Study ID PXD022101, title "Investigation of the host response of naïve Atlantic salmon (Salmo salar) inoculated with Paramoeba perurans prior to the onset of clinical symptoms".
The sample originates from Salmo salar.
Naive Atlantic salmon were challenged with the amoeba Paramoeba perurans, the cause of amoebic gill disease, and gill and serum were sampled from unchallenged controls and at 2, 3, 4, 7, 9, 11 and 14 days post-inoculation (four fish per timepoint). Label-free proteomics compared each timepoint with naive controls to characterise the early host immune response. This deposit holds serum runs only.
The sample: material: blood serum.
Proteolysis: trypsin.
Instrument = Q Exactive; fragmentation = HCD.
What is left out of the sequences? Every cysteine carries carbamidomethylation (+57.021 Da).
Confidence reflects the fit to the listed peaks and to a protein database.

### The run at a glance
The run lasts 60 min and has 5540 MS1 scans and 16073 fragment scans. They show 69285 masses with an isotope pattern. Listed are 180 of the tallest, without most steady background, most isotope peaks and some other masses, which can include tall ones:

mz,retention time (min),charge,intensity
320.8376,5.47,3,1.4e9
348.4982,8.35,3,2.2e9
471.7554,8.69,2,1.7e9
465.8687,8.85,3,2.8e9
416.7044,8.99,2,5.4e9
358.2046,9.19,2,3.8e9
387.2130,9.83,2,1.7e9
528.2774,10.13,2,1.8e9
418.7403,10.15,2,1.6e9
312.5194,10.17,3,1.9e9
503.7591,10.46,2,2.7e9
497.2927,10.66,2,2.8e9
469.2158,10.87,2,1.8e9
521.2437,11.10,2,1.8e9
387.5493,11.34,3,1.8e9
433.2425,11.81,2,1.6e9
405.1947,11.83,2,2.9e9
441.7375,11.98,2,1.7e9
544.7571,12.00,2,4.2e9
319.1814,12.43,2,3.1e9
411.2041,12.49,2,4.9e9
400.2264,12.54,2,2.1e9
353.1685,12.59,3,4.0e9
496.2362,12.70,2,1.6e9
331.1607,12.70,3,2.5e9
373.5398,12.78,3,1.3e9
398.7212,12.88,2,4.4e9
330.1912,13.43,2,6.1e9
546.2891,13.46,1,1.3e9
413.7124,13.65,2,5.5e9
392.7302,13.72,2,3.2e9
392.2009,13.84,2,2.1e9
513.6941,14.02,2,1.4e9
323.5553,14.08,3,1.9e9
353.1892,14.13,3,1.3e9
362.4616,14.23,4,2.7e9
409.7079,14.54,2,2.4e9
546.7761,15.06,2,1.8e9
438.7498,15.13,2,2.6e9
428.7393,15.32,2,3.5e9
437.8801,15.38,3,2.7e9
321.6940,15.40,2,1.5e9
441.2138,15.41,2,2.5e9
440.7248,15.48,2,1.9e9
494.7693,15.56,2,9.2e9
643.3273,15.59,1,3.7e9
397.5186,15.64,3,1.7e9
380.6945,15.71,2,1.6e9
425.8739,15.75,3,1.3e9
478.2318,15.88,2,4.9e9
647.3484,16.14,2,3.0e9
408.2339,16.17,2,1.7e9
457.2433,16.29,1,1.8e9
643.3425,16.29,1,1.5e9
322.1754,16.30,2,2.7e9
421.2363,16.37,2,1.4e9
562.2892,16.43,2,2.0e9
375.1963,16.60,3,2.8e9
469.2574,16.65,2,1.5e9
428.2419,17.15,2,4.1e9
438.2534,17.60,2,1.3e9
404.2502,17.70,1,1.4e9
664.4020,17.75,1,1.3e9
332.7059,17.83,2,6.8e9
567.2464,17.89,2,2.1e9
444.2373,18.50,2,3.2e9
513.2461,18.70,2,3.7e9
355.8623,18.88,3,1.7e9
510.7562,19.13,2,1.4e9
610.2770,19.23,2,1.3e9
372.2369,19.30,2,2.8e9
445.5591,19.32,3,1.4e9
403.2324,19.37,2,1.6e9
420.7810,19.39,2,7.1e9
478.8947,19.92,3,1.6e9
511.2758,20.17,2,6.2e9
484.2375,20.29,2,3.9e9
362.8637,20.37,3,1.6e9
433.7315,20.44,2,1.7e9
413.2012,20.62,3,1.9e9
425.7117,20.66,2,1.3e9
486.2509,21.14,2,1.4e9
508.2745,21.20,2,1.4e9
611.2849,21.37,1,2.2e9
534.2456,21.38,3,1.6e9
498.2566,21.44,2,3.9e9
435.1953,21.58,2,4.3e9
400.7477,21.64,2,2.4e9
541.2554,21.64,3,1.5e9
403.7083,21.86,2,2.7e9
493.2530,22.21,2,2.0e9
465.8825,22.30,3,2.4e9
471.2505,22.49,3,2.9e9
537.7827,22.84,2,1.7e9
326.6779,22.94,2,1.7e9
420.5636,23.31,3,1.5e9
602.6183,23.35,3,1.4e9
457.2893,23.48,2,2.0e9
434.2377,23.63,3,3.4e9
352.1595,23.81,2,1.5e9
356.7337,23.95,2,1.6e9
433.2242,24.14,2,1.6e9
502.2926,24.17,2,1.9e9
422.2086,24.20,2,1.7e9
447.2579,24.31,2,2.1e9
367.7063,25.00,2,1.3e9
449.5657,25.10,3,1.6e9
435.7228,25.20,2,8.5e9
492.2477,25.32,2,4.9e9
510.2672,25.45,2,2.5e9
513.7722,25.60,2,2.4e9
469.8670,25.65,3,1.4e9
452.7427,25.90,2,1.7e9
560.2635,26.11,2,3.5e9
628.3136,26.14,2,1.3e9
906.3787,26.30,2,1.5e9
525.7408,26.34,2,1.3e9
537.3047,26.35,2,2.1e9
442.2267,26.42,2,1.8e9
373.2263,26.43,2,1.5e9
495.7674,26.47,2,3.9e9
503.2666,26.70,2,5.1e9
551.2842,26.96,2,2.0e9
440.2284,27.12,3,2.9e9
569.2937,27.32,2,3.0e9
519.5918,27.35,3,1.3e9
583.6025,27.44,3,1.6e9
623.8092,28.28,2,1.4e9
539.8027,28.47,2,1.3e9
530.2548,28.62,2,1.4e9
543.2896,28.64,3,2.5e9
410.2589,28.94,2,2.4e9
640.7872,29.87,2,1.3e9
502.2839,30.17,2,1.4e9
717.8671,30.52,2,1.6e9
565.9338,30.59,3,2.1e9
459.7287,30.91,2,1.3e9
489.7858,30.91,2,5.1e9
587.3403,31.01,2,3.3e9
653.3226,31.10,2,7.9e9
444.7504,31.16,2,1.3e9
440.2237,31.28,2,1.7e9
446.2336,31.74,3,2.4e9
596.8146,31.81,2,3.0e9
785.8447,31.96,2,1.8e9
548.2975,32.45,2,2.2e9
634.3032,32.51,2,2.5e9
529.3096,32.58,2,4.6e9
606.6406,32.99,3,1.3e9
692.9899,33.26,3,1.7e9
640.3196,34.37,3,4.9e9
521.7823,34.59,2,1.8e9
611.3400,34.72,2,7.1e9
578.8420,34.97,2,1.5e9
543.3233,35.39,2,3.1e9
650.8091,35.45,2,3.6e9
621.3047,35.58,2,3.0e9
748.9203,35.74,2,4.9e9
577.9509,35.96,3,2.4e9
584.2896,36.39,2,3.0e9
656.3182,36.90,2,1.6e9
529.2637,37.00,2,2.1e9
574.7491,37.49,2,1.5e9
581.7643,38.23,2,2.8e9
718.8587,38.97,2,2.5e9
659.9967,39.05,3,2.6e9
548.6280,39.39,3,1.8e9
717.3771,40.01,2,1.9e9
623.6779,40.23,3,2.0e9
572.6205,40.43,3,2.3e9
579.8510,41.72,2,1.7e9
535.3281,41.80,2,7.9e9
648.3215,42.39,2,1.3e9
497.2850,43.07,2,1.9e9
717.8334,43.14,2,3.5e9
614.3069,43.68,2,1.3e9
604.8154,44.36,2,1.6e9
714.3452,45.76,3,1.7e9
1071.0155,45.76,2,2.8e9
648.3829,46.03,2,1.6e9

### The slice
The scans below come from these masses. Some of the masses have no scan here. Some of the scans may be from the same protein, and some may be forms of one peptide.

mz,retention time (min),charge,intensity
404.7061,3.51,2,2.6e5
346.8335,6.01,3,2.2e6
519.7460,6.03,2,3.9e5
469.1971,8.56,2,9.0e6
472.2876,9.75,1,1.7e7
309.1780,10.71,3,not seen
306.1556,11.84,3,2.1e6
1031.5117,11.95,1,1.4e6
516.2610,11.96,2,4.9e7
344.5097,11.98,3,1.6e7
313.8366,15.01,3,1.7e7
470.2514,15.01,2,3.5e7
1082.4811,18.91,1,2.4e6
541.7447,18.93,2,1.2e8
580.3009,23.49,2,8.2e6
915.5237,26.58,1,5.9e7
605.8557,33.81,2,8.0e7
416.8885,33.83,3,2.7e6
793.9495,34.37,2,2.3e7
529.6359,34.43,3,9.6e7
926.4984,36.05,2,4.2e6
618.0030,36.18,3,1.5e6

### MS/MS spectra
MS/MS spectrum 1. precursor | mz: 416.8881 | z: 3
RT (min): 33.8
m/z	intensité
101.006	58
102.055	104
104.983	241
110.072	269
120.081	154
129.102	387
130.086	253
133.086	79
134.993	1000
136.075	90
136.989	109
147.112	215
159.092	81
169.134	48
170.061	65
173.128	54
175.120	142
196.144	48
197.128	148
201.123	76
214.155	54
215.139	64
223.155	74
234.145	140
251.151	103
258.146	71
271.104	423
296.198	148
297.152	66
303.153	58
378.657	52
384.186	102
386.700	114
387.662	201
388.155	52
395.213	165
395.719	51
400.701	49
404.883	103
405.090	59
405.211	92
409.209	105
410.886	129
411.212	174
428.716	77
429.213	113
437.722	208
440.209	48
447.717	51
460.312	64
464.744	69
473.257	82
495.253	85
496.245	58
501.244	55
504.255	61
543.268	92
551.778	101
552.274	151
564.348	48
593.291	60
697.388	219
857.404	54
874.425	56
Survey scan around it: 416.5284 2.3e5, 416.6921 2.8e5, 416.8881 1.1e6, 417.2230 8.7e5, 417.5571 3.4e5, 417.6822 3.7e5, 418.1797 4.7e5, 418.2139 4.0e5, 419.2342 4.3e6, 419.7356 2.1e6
Sequences that fit: {"QLLVVPEGVEK with a calcium ion in place of two protons (+37.947 Da); the site is not settled": 0.40}
Protein: Complement C3 (LOC106569365, A0A1S3LZ12), if the peptide is right
Marked peaks:
imm. E 102.055
y1-H2O+ 129.102
y1-NH3+ 130.086
y1+ 147.112
a2+ 214.155
y2-H2O+ 258.146
parent-H2O+++ 410.886
parent-NH3+++ 411.212
y8++ 447.717
y9-H2O++ 495.253
y9++ 504.255
b8-NH3+ 857.404
b8+ 874.425

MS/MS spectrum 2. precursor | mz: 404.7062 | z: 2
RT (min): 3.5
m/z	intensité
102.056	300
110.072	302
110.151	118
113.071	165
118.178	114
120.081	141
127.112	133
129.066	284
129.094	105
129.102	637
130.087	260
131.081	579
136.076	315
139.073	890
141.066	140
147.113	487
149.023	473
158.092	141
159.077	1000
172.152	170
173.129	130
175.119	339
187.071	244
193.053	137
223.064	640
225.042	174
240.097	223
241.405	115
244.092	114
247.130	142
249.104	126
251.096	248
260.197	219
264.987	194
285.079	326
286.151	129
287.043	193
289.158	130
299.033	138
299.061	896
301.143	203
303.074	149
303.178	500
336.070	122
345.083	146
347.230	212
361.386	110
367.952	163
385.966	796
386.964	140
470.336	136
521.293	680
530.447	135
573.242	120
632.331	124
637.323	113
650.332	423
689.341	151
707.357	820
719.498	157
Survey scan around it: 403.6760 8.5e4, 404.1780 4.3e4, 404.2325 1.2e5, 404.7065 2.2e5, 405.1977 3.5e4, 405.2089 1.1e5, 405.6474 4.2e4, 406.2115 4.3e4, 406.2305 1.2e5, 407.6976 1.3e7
Sequences that fit: {"TGESSSIK": 0.99}
Protein: Complement C3 (LOC106569365, A0A1S3LZ12)
Marked peaks:
imm. E 102.056
y1-H2O+ 129.102
y1-NH3+ 130.087
a2+ 131.081
b2-H2O+ 141.066
y1+ 147.113
b2+ 159.077
y2+ 260.197
y3+ 347.230
y5+ 521.293
y6-H2O+ 632.331
y6+ 650.332
y7-H2O+ 689.341
y7+ 707.357

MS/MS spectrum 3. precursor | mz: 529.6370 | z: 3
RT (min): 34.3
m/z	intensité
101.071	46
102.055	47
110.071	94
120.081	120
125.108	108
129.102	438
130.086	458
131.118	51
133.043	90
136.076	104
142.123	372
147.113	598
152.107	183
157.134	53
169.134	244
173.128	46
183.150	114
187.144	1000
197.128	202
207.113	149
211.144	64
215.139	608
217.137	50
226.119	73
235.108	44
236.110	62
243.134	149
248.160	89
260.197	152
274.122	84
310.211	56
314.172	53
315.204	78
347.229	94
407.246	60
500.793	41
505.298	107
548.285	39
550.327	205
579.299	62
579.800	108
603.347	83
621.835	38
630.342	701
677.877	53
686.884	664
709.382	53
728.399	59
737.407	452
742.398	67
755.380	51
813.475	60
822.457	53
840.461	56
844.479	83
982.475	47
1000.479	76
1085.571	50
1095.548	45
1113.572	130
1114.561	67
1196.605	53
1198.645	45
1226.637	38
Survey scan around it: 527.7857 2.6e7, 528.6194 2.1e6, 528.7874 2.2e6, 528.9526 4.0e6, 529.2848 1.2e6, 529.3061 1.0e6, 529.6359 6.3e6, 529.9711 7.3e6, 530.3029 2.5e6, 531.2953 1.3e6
Sequences that fit: {"LTICVRPLEGTSIK": 0.99}
Protein: Complement C3 (LOC106569365, A0A1S3LZ12)
Marked peaks:
imm. E 102.055
y1-H2O+ 129.102
y1-NH3+ 130.086
imm. C(cam) 133.043
y1+ 147.113
internal PL-CO 183.150
a2+ 187.144
b2-H2O+ 197.128
internal PL 211.144
b2+ 215.139
internal LE 243.134
y2+ 260.197
internal IC 274.122
b3-H2O+ 310.211
y3+ 347.229
y9++ 500.793
y5+ 505.298
y10++ 550.327
y11++ 630.342
y12-H2O++ 677.877
y12++ 686.884
y13-H2O++ 728.399
y13++ 737.407
b7-H2O+ 822.457
y8+ 844.479

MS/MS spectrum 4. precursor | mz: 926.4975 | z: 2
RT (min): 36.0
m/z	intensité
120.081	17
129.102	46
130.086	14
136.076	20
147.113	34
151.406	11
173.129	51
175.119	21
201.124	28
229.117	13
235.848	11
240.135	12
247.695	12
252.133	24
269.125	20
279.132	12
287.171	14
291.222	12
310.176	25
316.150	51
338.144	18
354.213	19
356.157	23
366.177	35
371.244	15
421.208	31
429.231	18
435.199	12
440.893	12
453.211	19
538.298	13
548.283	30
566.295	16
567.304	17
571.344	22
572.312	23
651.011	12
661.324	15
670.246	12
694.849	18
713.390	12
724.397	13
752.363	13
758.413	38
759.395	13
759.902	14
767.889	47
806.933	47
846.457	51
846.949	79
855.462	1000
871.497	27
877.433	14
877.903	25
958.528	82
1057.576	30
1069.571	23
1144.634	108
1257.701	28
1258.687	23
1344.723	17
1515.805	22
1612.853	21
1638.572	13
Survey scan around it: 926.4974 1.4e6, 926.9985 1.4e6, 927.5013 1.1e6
Sequences that fit: {"AAPPGNSISVSLSVNSPVR": 0.99}
Protein: Complement C3 (LOC106569365, A0A1S3LZ12)
Marked peaks:
internal SI-CO 173.129
y1+ 175.119
internal SI 201.124
b3+ 240.135
internal PPG 252.133
internal PGN 269.125
y3-NH3+ 354.213
internal PGNS 356.157
internal PPGN 366.177
y3+ 371.244
internal PPGNS 453.211
internal PPGNSI 566.295
y5+ 572.312
y7+ 758.413
y16++ 806.933
y17-H2O++ 846.457
y17-NH3++ 846.949
y17++ 855.462
y8+ 871.497
b10-NH3+ 877.433
y9+ 958.528
y11+ 1144.634
y12+ 1257.701
y13+ 1344.723
y15+ 1515.805
y16+ 1612.853

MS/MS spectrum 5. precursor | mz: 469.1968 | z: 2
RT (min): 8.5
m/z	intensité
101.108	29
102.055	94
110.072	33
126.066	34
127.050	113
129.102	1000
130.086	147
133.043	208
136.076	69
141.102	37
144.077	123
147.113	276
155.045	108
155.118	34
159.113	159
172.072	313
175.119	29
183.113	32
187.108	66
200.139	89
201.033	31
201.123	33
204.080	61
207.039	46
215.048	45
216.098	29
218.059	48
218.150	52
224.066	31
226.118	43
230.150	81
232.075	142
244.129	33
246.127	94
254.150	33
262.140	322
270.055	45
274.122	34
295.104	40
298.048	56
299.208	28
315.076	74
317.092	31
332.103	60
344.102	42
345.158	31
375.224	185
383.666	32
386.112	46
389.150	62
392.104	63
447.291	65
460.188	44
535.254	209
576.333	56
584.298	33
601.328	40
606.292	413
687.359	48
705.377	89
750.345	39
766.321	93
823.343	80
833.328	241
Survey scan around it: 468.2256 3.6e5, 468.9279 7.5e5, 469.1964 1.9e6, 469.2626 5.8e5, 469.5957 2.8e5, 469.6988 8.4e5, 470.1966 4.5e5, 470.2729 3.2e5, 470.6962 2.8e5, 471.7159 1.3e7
Sequences that fit: {"NGCACIDK": 0.99}
Protein: Complement C3 (LOC106569365, A0A1S3LZ12)
Marked peaks:
imm. K 101.108
y1-H2O+ 129.102
y1-NH3+ 130.086
imm. C(cam) 133.043
a2+ 144.077
y1+ 147.113
b2-NH3+ 155.045
b2+ 172.072
y2-H2O+ 244.129
y2+ 262.140
b3-NH3+ 315.076
b3+ 332.103
internal ACI 345.158
y3+ 375.224
y6++ 383.666
b4-NH3+ 386.112
internal CID 389.150
internal CAC 392.104
parent-H2O++ 460.188
y4+ 535.254
y5+ 606.292
y6+ 766.321
y7+ 823.343

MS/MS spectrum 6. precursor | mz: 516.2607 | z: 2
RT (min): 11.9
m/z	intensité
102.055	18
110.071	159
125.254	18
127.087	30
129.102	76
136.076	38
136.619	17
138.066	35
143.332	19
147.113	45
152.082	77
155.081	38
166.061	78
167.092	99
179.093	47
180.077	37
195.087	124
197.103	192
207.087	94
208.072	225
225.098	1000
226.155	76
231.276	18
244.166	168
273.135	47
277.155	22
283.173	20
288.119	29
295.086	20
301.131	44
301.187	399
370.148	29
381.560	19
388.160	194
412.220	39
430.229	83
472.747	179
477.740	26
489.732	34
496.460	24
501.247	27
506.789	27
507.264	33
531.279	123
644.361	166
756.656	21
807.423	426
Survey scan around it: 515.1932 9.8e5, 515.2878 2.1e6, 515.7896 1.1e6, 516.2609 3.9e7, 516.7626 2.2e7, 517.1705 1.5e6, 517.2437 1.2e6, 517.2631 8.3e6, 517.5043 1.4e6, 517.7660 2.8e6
Sequences that fit: {"SHYITEGPK": 0.99}
Protein: Complement C3 (LOC106569365, A0A1S3LZ12)
Marked peaks:
imm. E 102.055
imm. H 110.071
internal GP-CO 127.087
y1-H2O+ 129.102
imm. Y 136.076
y1+ 147.113
internal GP 155.081
a2+ 197.103
b2-H2O+ 207.087
b2+ 225.098
y2-H2O+ 226.155
y2+ 244.166
internal HY-CO 273.135
internal YI 277.155
internal TEG 288.119
internal HY 301.131
y3+ 301.187
b3-H2O+ 370.148
b3+ 388.160
y4-H2O+ 412.220
y4+ 430.229
y8++ 472.747
b4+ 501.247
y5+ 531.279
y6+ 644.361
y7+ 807.423

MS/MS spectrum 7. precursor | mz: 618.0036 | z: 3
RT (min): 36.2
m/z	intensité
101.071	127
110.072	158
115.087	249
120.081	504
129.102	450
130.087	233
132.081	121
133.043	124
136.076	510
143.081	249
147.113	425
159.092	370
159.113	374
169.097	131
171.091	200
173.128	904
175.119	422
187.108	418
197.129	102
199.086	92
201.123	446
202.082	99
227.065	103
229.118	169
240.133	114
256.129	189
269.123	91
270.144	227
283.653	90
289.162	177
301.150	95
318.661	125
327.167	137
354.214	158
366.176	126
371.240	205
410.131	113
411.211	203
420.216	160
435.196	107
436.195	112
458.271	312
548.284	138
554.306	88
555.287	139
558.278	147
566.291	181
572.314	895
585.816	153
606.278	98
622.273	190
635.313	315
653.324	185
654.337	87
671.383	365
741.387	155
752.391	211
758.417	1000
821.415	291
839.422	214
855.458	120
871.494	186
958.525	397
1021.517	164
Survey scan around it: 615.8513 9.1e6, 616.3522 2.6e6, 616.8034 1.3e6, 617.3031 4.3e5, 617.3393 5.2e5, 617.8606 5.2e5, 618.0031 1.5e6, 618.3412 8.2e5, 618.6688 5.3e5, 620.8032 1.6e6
The same neutral mass as scan 4, at another charge and at about the same time. The peaks in common include scan 4's b3+, y1+, y3+, y5+, y7+, y8+, y9+ and y17++.
Sequences that fit: {"AAPPGNSISVSLSVNSPVR": 0.99}
Protein: Complement C3 (LOC106569365, A0A1S3LZ12)
Marked peaks:
a2+ 115.087
b2+ 143.081
y1+ 175.119
b3+ 240.133
internal PGN 269.123
internal SVN 301.150
y3-NH3+ 354.214
internal PPGN 366.176
y3+ 371.240
y4+ 458.271
y5-H2O+ 554.306
y5-NH3+ 555.287
internal PPGNSI 566.291
y5+ 572.314
y6+ 671.383
y7-NH3+ 741.387
y7+ 758.417
y17++ 855.458
y8+ 871.494
y9+ 958.525

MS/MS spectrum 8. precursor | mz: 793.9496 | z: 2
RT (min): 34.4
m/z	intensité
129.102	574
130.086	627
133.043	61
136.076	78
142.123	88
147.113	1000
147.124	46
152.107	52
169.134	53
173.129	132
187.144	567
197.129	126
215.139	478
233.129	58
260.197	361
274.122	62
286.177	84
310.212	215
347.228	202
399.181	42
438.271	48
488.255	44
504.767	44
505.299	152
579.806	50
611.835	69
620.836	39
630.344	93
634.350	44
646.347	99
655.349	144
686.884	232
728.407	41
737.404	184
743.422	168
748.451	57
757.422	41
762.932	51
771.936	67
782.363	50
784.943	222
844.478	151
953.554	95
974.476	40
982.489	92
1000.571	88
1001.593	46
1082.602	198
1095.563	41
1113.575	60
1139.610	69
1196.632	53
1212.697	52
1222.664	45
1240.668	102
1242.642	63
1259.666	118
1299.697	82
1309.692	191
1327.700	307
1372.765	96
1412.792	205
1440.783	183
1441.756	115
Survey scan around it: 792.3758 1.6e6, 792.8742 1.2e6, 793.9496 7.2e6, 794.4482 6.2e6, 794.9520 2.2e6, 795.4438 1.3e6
The same neutral mass as scan 3, in a different charge state and at about the same time. Shared peaks include scan 3's y1+, y2+, y3+, y5+, y8+, y11++, y12++ and y13++.
Sequences that fit: {"LTICVRPLEGTSIK": 0.99}
Protein: Complement C3 (LOC106569365, A0A1S3LZ12)
Marked peaks:
y1-H2O+ 129.102
y1-NH3+ 130.086
imm. C(cam) 133.043
y1+ 147.113
a2+ 187.144
b2-H2O+ 197.129
b2+ 215.139
y2+ 260.197
internal IC 274.122
b3-H2O+ 310.212
y3+ 347.228
b4+ 488.255
y5+ 505.299
b11-H2O++ 611.835
b11++ 620.836
y11++ 630.344
y6+ 634.350
b12-H2O++ 655.349
y12++ 686.884
y13-H2O++ 728.407
y13++ 737.404
b6+ 743.422
parent-H2O++ 784.943
y8+ 844.478
b8+ 953.554
y9+ 1000.571
b9+ 1082.602
b10+ 1139.610
b11-H2O+ 1222.664
b11+ 1240.668
y11-NH3+ 1242.642
y11+ 1259.666
b12-H2O+ 1309.692
b12+ 1327.700
y12+ 1372.765
a13+ 1412.792
b13+ 1440.783

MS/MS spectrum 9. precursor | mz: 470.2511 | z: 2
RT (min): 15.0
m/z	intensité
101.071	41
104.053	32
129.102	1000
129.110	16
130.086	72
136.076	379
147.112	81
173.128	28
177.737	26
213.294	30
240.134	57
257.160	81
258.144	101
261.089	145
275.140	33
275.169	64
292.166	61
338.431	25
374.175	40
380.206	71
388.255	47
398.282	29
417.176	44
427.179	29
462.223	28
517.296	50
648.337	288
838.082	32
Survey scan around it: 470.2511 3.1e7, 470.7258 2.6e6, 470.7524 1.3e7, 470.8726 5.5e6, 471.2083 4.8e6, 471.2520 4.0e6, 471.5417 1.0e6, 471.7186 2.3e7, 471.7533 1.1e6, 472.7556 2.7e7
Sequences that fit: {"YKMEIQK": 0.99}
Protein: Complement C3 (LOC106569365, A0A1S3LZ12)
Marked peaks:
imm. Q 101.071
imm. M 104.053
y1-H2O+ 129.102
y1-NH3+ 130.086
imm. Y 136.076
y1+ 147.112
y2-H2O+ 257.160
y2-NH3+ 258.144
internal ME 261.089
b2-NH3+ 275.140
y2+ 275.169
b2+ 292.166
internal MEI 374.175
y6-NH3++ 380.206
y3+ 388.255
y4+ 517.296
y5+ 648.337

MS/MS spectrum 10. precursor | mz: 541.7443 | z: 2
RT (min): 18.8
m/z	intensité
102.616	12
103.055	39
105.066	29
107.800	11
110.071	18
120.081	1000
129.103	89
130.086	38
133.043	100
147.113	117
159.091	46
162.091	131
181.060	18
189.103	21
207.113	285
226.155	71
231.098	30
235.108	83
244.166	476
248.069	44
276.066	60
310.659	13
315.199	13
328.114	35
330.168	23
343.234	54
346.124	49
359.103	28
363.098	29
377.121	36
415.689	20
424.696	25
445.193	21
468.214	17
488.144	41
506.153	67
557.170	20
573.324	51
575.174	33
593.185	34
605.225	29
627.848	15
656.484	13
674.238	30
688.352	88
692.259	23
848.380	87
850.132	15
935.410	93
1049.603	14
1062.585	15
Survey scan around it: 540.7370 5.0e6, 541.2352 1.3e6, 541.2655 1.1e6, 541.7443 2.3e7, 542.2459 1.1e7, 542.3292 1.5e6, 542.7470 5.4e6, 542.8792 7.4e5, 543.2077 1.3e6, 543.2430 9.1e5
Sequences that fit: {"FSCDTEVPK": 0.99}
Protein: Complement C3 (LOC106569365, A0A1S3LZ12)
Marked peaks:
imm. F 120.081
y1-H2O+ 129.103
y1-NH3+ 130.086
imm. C(cam) 133.043
y1+ 147.113
a2+ 207.113
y2-H2O+ 226.155
internal TE 231.098
b2+ 235.108
y2+ 244.166
internal SC 248.069
internal CD 276.066
internal DTE-H2O 328.114
internal TEV 330.168
y3+ 343.234
internal DTE 346.124
internal SCD 363.098
y7-H2O++ 415.689
y7++ 424.696
internal DTEV 445.193
y8++ 468.214
internal CDTE 506.153
y5+ 573.324
y6+ 688.352
y7+ 848.380
y8+ 935.410

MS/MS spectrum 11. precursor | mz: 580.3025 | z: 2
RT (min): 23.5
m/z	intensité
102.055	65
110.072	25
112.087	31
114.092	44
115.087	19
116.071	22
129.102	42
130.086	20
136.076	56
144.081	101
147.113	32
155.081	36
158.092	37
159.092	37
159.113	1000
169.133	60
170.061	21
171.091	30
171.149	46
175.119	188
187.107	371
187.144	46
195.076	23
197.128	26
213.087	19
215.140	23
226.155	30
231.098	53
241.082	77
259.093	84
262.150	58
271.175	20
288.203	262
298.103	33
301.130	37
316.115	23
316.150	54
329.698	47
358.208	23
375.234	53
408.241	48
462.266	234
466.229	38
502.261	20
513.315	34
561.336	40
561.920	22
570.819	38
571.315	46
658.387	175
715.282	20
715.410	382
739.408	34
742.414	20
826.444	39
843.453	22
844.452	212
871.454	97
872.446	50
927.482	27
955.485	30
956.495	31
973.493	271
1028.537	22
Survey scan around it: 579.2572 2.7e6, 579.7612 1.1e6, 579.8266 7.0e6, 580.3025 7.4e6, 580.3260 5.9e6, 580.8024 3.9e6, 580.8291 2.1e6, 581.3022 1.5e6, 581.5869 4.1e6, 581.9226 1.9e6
Sequences that fit: {"SVEEGPVSLSR": 0.99}
Protein: Uncharacterized protein si:ch211-183d21.1 (si:ch211-183d21.1, A0A1S3NFZ3)
Marked peaks:
imm. E 102.055
imm. R-NH3 112.087
internal GP 155.081
y1-NH3+ 158.092
a2+ 159.113
internal PV-CO 169.133
y1+ 175.119
b2+ 187.107
internal PV 197.128
internal EE-CO 231.098
internal EE-H2O 241.082
internal EE 259.093
y2+ 262.150
internal EEG-H2O 298.103
internal EEG 316.115
b3+ 316.150
y6++ 329.698
y7++ 358.208
y3+ 375.234
y4+ 462.266
y5+ 561.336
y6+ 658.387
y7+ 715.410
y8-H2O+ 826.444
y8+ 844.452
y9-H2O+ 955.485
y9-H2O+ M+1 956.495
y9+ 973.493

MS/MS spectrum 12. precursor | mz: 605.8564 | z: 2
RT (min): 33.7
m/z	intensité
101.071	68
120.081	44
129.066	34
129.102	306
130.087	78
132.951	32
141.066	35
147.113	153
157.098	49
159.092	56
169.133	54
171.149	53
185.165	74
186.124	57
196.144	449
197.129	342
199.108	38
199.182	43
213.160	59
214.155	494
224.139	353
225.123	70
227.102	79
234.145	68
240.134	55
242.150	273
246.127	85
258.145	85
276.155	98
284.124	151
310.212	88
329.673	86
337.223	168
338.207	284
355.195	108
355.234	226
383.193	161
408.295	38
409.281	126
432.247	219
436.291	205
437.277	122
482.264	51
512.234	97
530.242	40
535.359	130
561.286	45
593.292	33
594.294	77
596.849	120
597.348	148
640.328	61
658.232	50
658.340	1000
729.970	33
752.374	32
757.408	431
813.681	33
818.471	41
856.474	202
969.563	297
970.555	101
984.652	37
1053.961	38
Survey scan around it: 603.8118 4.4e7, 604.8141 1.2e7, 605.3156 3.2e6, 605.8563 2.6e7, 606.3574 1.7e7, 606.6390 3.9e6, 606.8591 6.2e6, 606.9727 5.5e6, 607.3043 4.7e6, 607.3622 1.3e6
Sequences that fit: {"QLLVVPEGVEK": 0.99}
Protein: Complement C3 (LOC106569365, A0A1S3LZ12)
Marked peaks:
a1+ 101.071
y1-H2O+ 129.102
y1-NH3+ 130.087
y1+ 147.113
internal GV 157.098
internal VP-CO 169.133
internal LV-CO 185.165
internal VP 197.129
internal PE-CO 199.108
internal LV 213.160
a2+ 214.155
b2-H2O+ 224.139
b2-NH3+ 225.123
internal PE 227.102
b2+ 242.150
y2-H2O+ 258.145
y2+ 276.155
internal PEG 284.124
y6++ 329.673
b3-H2O+ 337.223
b3-NH3+ 338.207
b3+ 355.234
internal VPEG 383.193
internal LVVP 409.281
y4+ 432.247
b4-H2O+ 436.291
b4-NH3+ 437.277
internal PEGVE 512.234
b5-H2O+ 535.359
y5+ 561.286
parent-H2O++ 596.849
parent-NH3++ 597.348
y6-H2O+ 640.328
y6+ 658.340
y7+ 757.408
b8-H2O+ 818.471
y8+ 856.474
y9+ 969.563

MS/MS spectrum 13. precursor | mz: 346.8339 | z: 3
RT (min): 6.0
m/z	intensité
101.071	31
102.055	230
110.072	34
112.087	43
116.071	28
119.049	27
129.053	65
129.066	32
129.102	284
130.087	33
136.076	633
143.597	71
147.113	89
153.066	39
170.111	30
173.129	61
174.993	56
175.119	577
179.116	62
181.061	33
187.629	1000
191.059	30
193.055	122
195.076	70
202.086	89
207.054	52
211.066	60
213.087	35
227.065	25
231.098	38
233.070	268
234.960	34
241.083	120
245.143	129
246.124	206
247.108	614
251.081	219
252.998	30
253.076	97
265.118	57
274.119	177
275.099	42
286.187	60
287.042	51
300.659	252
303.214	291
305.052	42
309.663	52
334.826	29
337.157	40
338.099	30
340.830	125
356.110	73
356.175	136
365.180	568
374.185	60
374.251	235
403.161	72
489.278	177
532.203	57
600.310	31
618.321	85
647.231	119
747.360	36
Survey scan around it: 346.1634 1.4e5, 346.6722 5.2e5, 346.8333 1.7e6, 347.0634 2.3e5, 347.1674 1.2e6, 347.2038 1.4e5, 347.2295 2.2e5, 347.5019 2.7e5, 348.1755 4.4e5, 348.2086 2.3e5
Sequences that fit: {"QYEEDAKR": 0.99}
Protein: Complement C3 (LOC106569365, A0A1S3LZ12)
Marked peaks:
a1+ 101.071
imm. E 102.055
imm. R-NH3 112.087
imm. Y 136.076
y2-NH3++ 143.597
y1+ 175.119
y3-NH3++ 179.116
y3++ 187.629
y4++ 245.143
b2-H2O+ 274.119
b2-NH3+ 275.099
y2-NH3+ 286.187
y5-H2O++ 300.659
y2+ 303.214
y5++ 309.663
parent-H2O+++ 340.830
y6-H2O++ 365.180
y6++ 374.185
y3+ 374.251
b3-H2O+ 403.161
y4+ 489.278
b4-H2O+ 532.203
y5-H2O+ 600.310
y5+ 618.321
b5-H2O+ 647.231
y6+ 747.360

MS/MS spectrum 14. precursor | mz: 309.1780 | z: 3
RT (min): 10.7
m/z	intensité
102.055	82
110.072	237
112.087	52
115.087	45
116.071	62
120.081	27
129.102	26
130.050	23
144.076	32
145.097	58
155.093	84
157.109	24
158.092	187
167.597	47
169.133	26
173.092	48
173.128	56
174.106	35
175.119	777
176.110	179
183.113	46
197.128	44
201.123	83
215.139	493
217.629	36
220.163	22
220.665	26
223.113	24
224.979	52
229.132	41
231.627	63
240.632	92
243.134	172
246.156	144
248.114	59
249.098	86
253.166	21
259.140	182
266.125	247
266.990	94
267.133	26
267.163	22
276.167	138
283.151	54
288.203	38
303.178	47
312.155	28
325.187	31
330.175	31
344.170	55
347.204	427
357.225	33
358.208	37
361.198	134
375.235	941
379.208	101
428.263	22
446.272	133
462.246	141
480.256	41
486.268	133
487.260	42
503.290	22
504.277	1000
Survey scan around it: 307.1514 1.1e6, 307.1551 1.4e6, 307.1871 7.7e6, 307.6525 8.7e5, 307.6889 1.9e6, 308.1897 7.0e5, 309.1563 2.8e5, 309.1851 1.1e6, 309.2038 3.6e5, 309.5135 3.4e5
Sequences that fit: {"HQITVTAR": 0.99}
Protein: Complement C3 (LOC106569365, A0A1S3LZ12)
Marked peaks:
imm. H 110.072
imm. R-NH3 112.087
y1-H2O+ 157.109
y1-NH3+ 158.092
y3++ 174.106
y1+ 175.119
y5+++ 183.113
y2-NH3+ 229.132
b4-H2O++ 231.627
b4++ 240.632
y2+ 246.156
b2-H2O+ 248.114
b2-NH3+ 249.098
b2+ 266.125
parent-H2O+++ 303.178
y3-NH3+ 330.175
y3+ 347.204
b3-H2O+ 361.198
b3+ 379.208
y4-H2O+ 428.263
y4+ 446.272
b4-H2O+ 462.246
b4+ 480.256

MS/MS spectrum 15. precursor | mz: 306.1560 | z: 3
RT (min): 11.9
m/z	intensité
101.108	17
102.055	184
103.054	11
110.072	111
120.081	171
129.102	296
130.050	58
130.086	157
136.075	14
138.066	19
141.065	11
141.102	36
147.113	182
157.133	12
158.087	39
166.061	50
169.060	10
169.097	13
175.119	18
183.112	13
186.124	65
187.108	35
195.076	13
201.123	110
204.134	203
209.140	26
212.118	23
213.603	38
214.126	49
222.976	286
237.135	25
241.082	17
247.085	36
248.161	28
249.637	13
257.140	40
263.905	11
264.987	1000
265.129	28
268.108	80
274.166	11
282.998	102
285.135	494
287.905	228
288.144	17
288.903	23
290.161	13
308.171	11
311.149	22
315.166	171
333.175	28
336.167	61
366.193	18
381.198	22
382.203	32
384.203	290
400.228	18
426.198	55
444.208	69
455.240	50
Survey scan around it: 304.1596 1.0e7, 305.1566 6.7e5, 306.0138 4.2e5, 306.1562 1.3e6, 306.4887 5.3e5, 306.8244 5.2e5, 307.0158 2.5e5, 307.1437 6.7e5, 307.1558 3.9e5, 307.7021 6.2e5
Sequences that fit: {"FHVAEEGK": 0.99}
Protein: Phosphoglycerate kinase (pgk1, B5DFX8)
Marked peaks:
imm. K 101.108
imm. E 102.055
imm. H 110.072
imm. F 120.081
y1-H2O+ 129.102
y1-NH3+ 130.086
y1+ 147.113
y3-H2O++ 158.087
y2-H2O+ 186.124
y2-NH3+ 187.108
y2+ 204.134
a2+ 257.140
b2+ 285.135
internal HVA 308.171
y3-H2O+ 315.166
y3+ 333.175
b3-H2O+ 366.193
b3+ 384.203
y4-H2O+ 444.208
b4+ 455.240

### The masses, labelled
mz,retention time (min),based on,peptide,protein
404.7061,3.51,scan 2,TGESSSIK,Complement C3 (A0A1S3LZ12)
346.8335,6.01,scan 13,QYEEDAKR,Complement C3 (A0A1S3LZ12)
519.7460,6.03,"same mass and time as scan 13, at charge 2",QYEEDAKR,Complement C3 (A0A1S3LZ12)
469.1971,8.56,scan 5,NGCACIDK,Complement C3 (A0A1S3LZ12)
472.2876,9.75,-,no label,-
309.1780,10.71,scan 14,HQITVTAR,Complement C3 (A0A1S3LZ12)
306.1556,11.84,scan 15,FHVAEEGK,pgk1
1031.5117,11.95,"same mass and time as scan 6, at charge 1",SHYITEGPK,Complement C3 (A0A1S3LZ12)
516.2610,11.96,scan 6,SHYITEGPK,Complement C3 (A0A1S3LZ12)
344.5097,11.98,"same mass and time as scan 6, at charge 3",SHYITEGPK,Complement C3 (A0A1S3LZ12)
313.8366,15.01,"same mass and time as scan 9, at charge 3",YKMEIQK,Complement C3 (A0A1S3LZ12)
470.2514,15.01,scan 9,YKMEIQK,Complement C3 (A0A1S3LZ12)
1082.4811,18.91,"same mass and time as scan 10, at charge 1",FSCDTEVPK,Complement C3 (A0A1S3LZ12)
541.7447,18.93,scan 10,FSCDTEVPK,Complement C3 (A0A1S3LZ12)
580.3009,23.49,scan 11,SVEEGPVSLSR,si:ch211-183d21.1
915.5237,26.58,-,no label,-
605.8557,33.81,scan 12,QLLVVPEGVEK,Complement C3 (A0A1S3LZ12)
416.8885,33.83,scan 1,"QLLVVPEGVEK and a calcium ion in place of two protons (+37.947 Da), position not fixed by the fragments (only a guess)","Complement C3 (A0A1S3LZ12), if the peptide is right"
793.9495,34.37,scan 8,LTICVRPLEGTSIK,Complement C3 (A0A1S3LZ12)
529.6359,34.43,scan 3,LTICVRPLEGTSIK,Complement C3 (A0A1S3LZ12)
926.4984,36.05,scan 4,AAPPGNSISVSLSVNSPVR,Complement C3 (A0A1S3LZ12)
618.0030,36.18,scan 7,AAPPGNSISVSLSVNSPVR,Complement C3 (A0A1S3LZ12)

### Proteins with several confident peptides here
- Scans 2, 3, 4, 5, 6, 7, 8, 9, 10, 12, 13 and 14: 10 peptides of Complement C3 (LOC106569365, A0A1S3LZ12). These scans cover residues 649-657, 675-682, 701-709, 898-905, 916-926, 1269-1295, 1373-1386, 1498-1505 and 1550-1556 of its 1642 residues. Scan 1 may belong here too.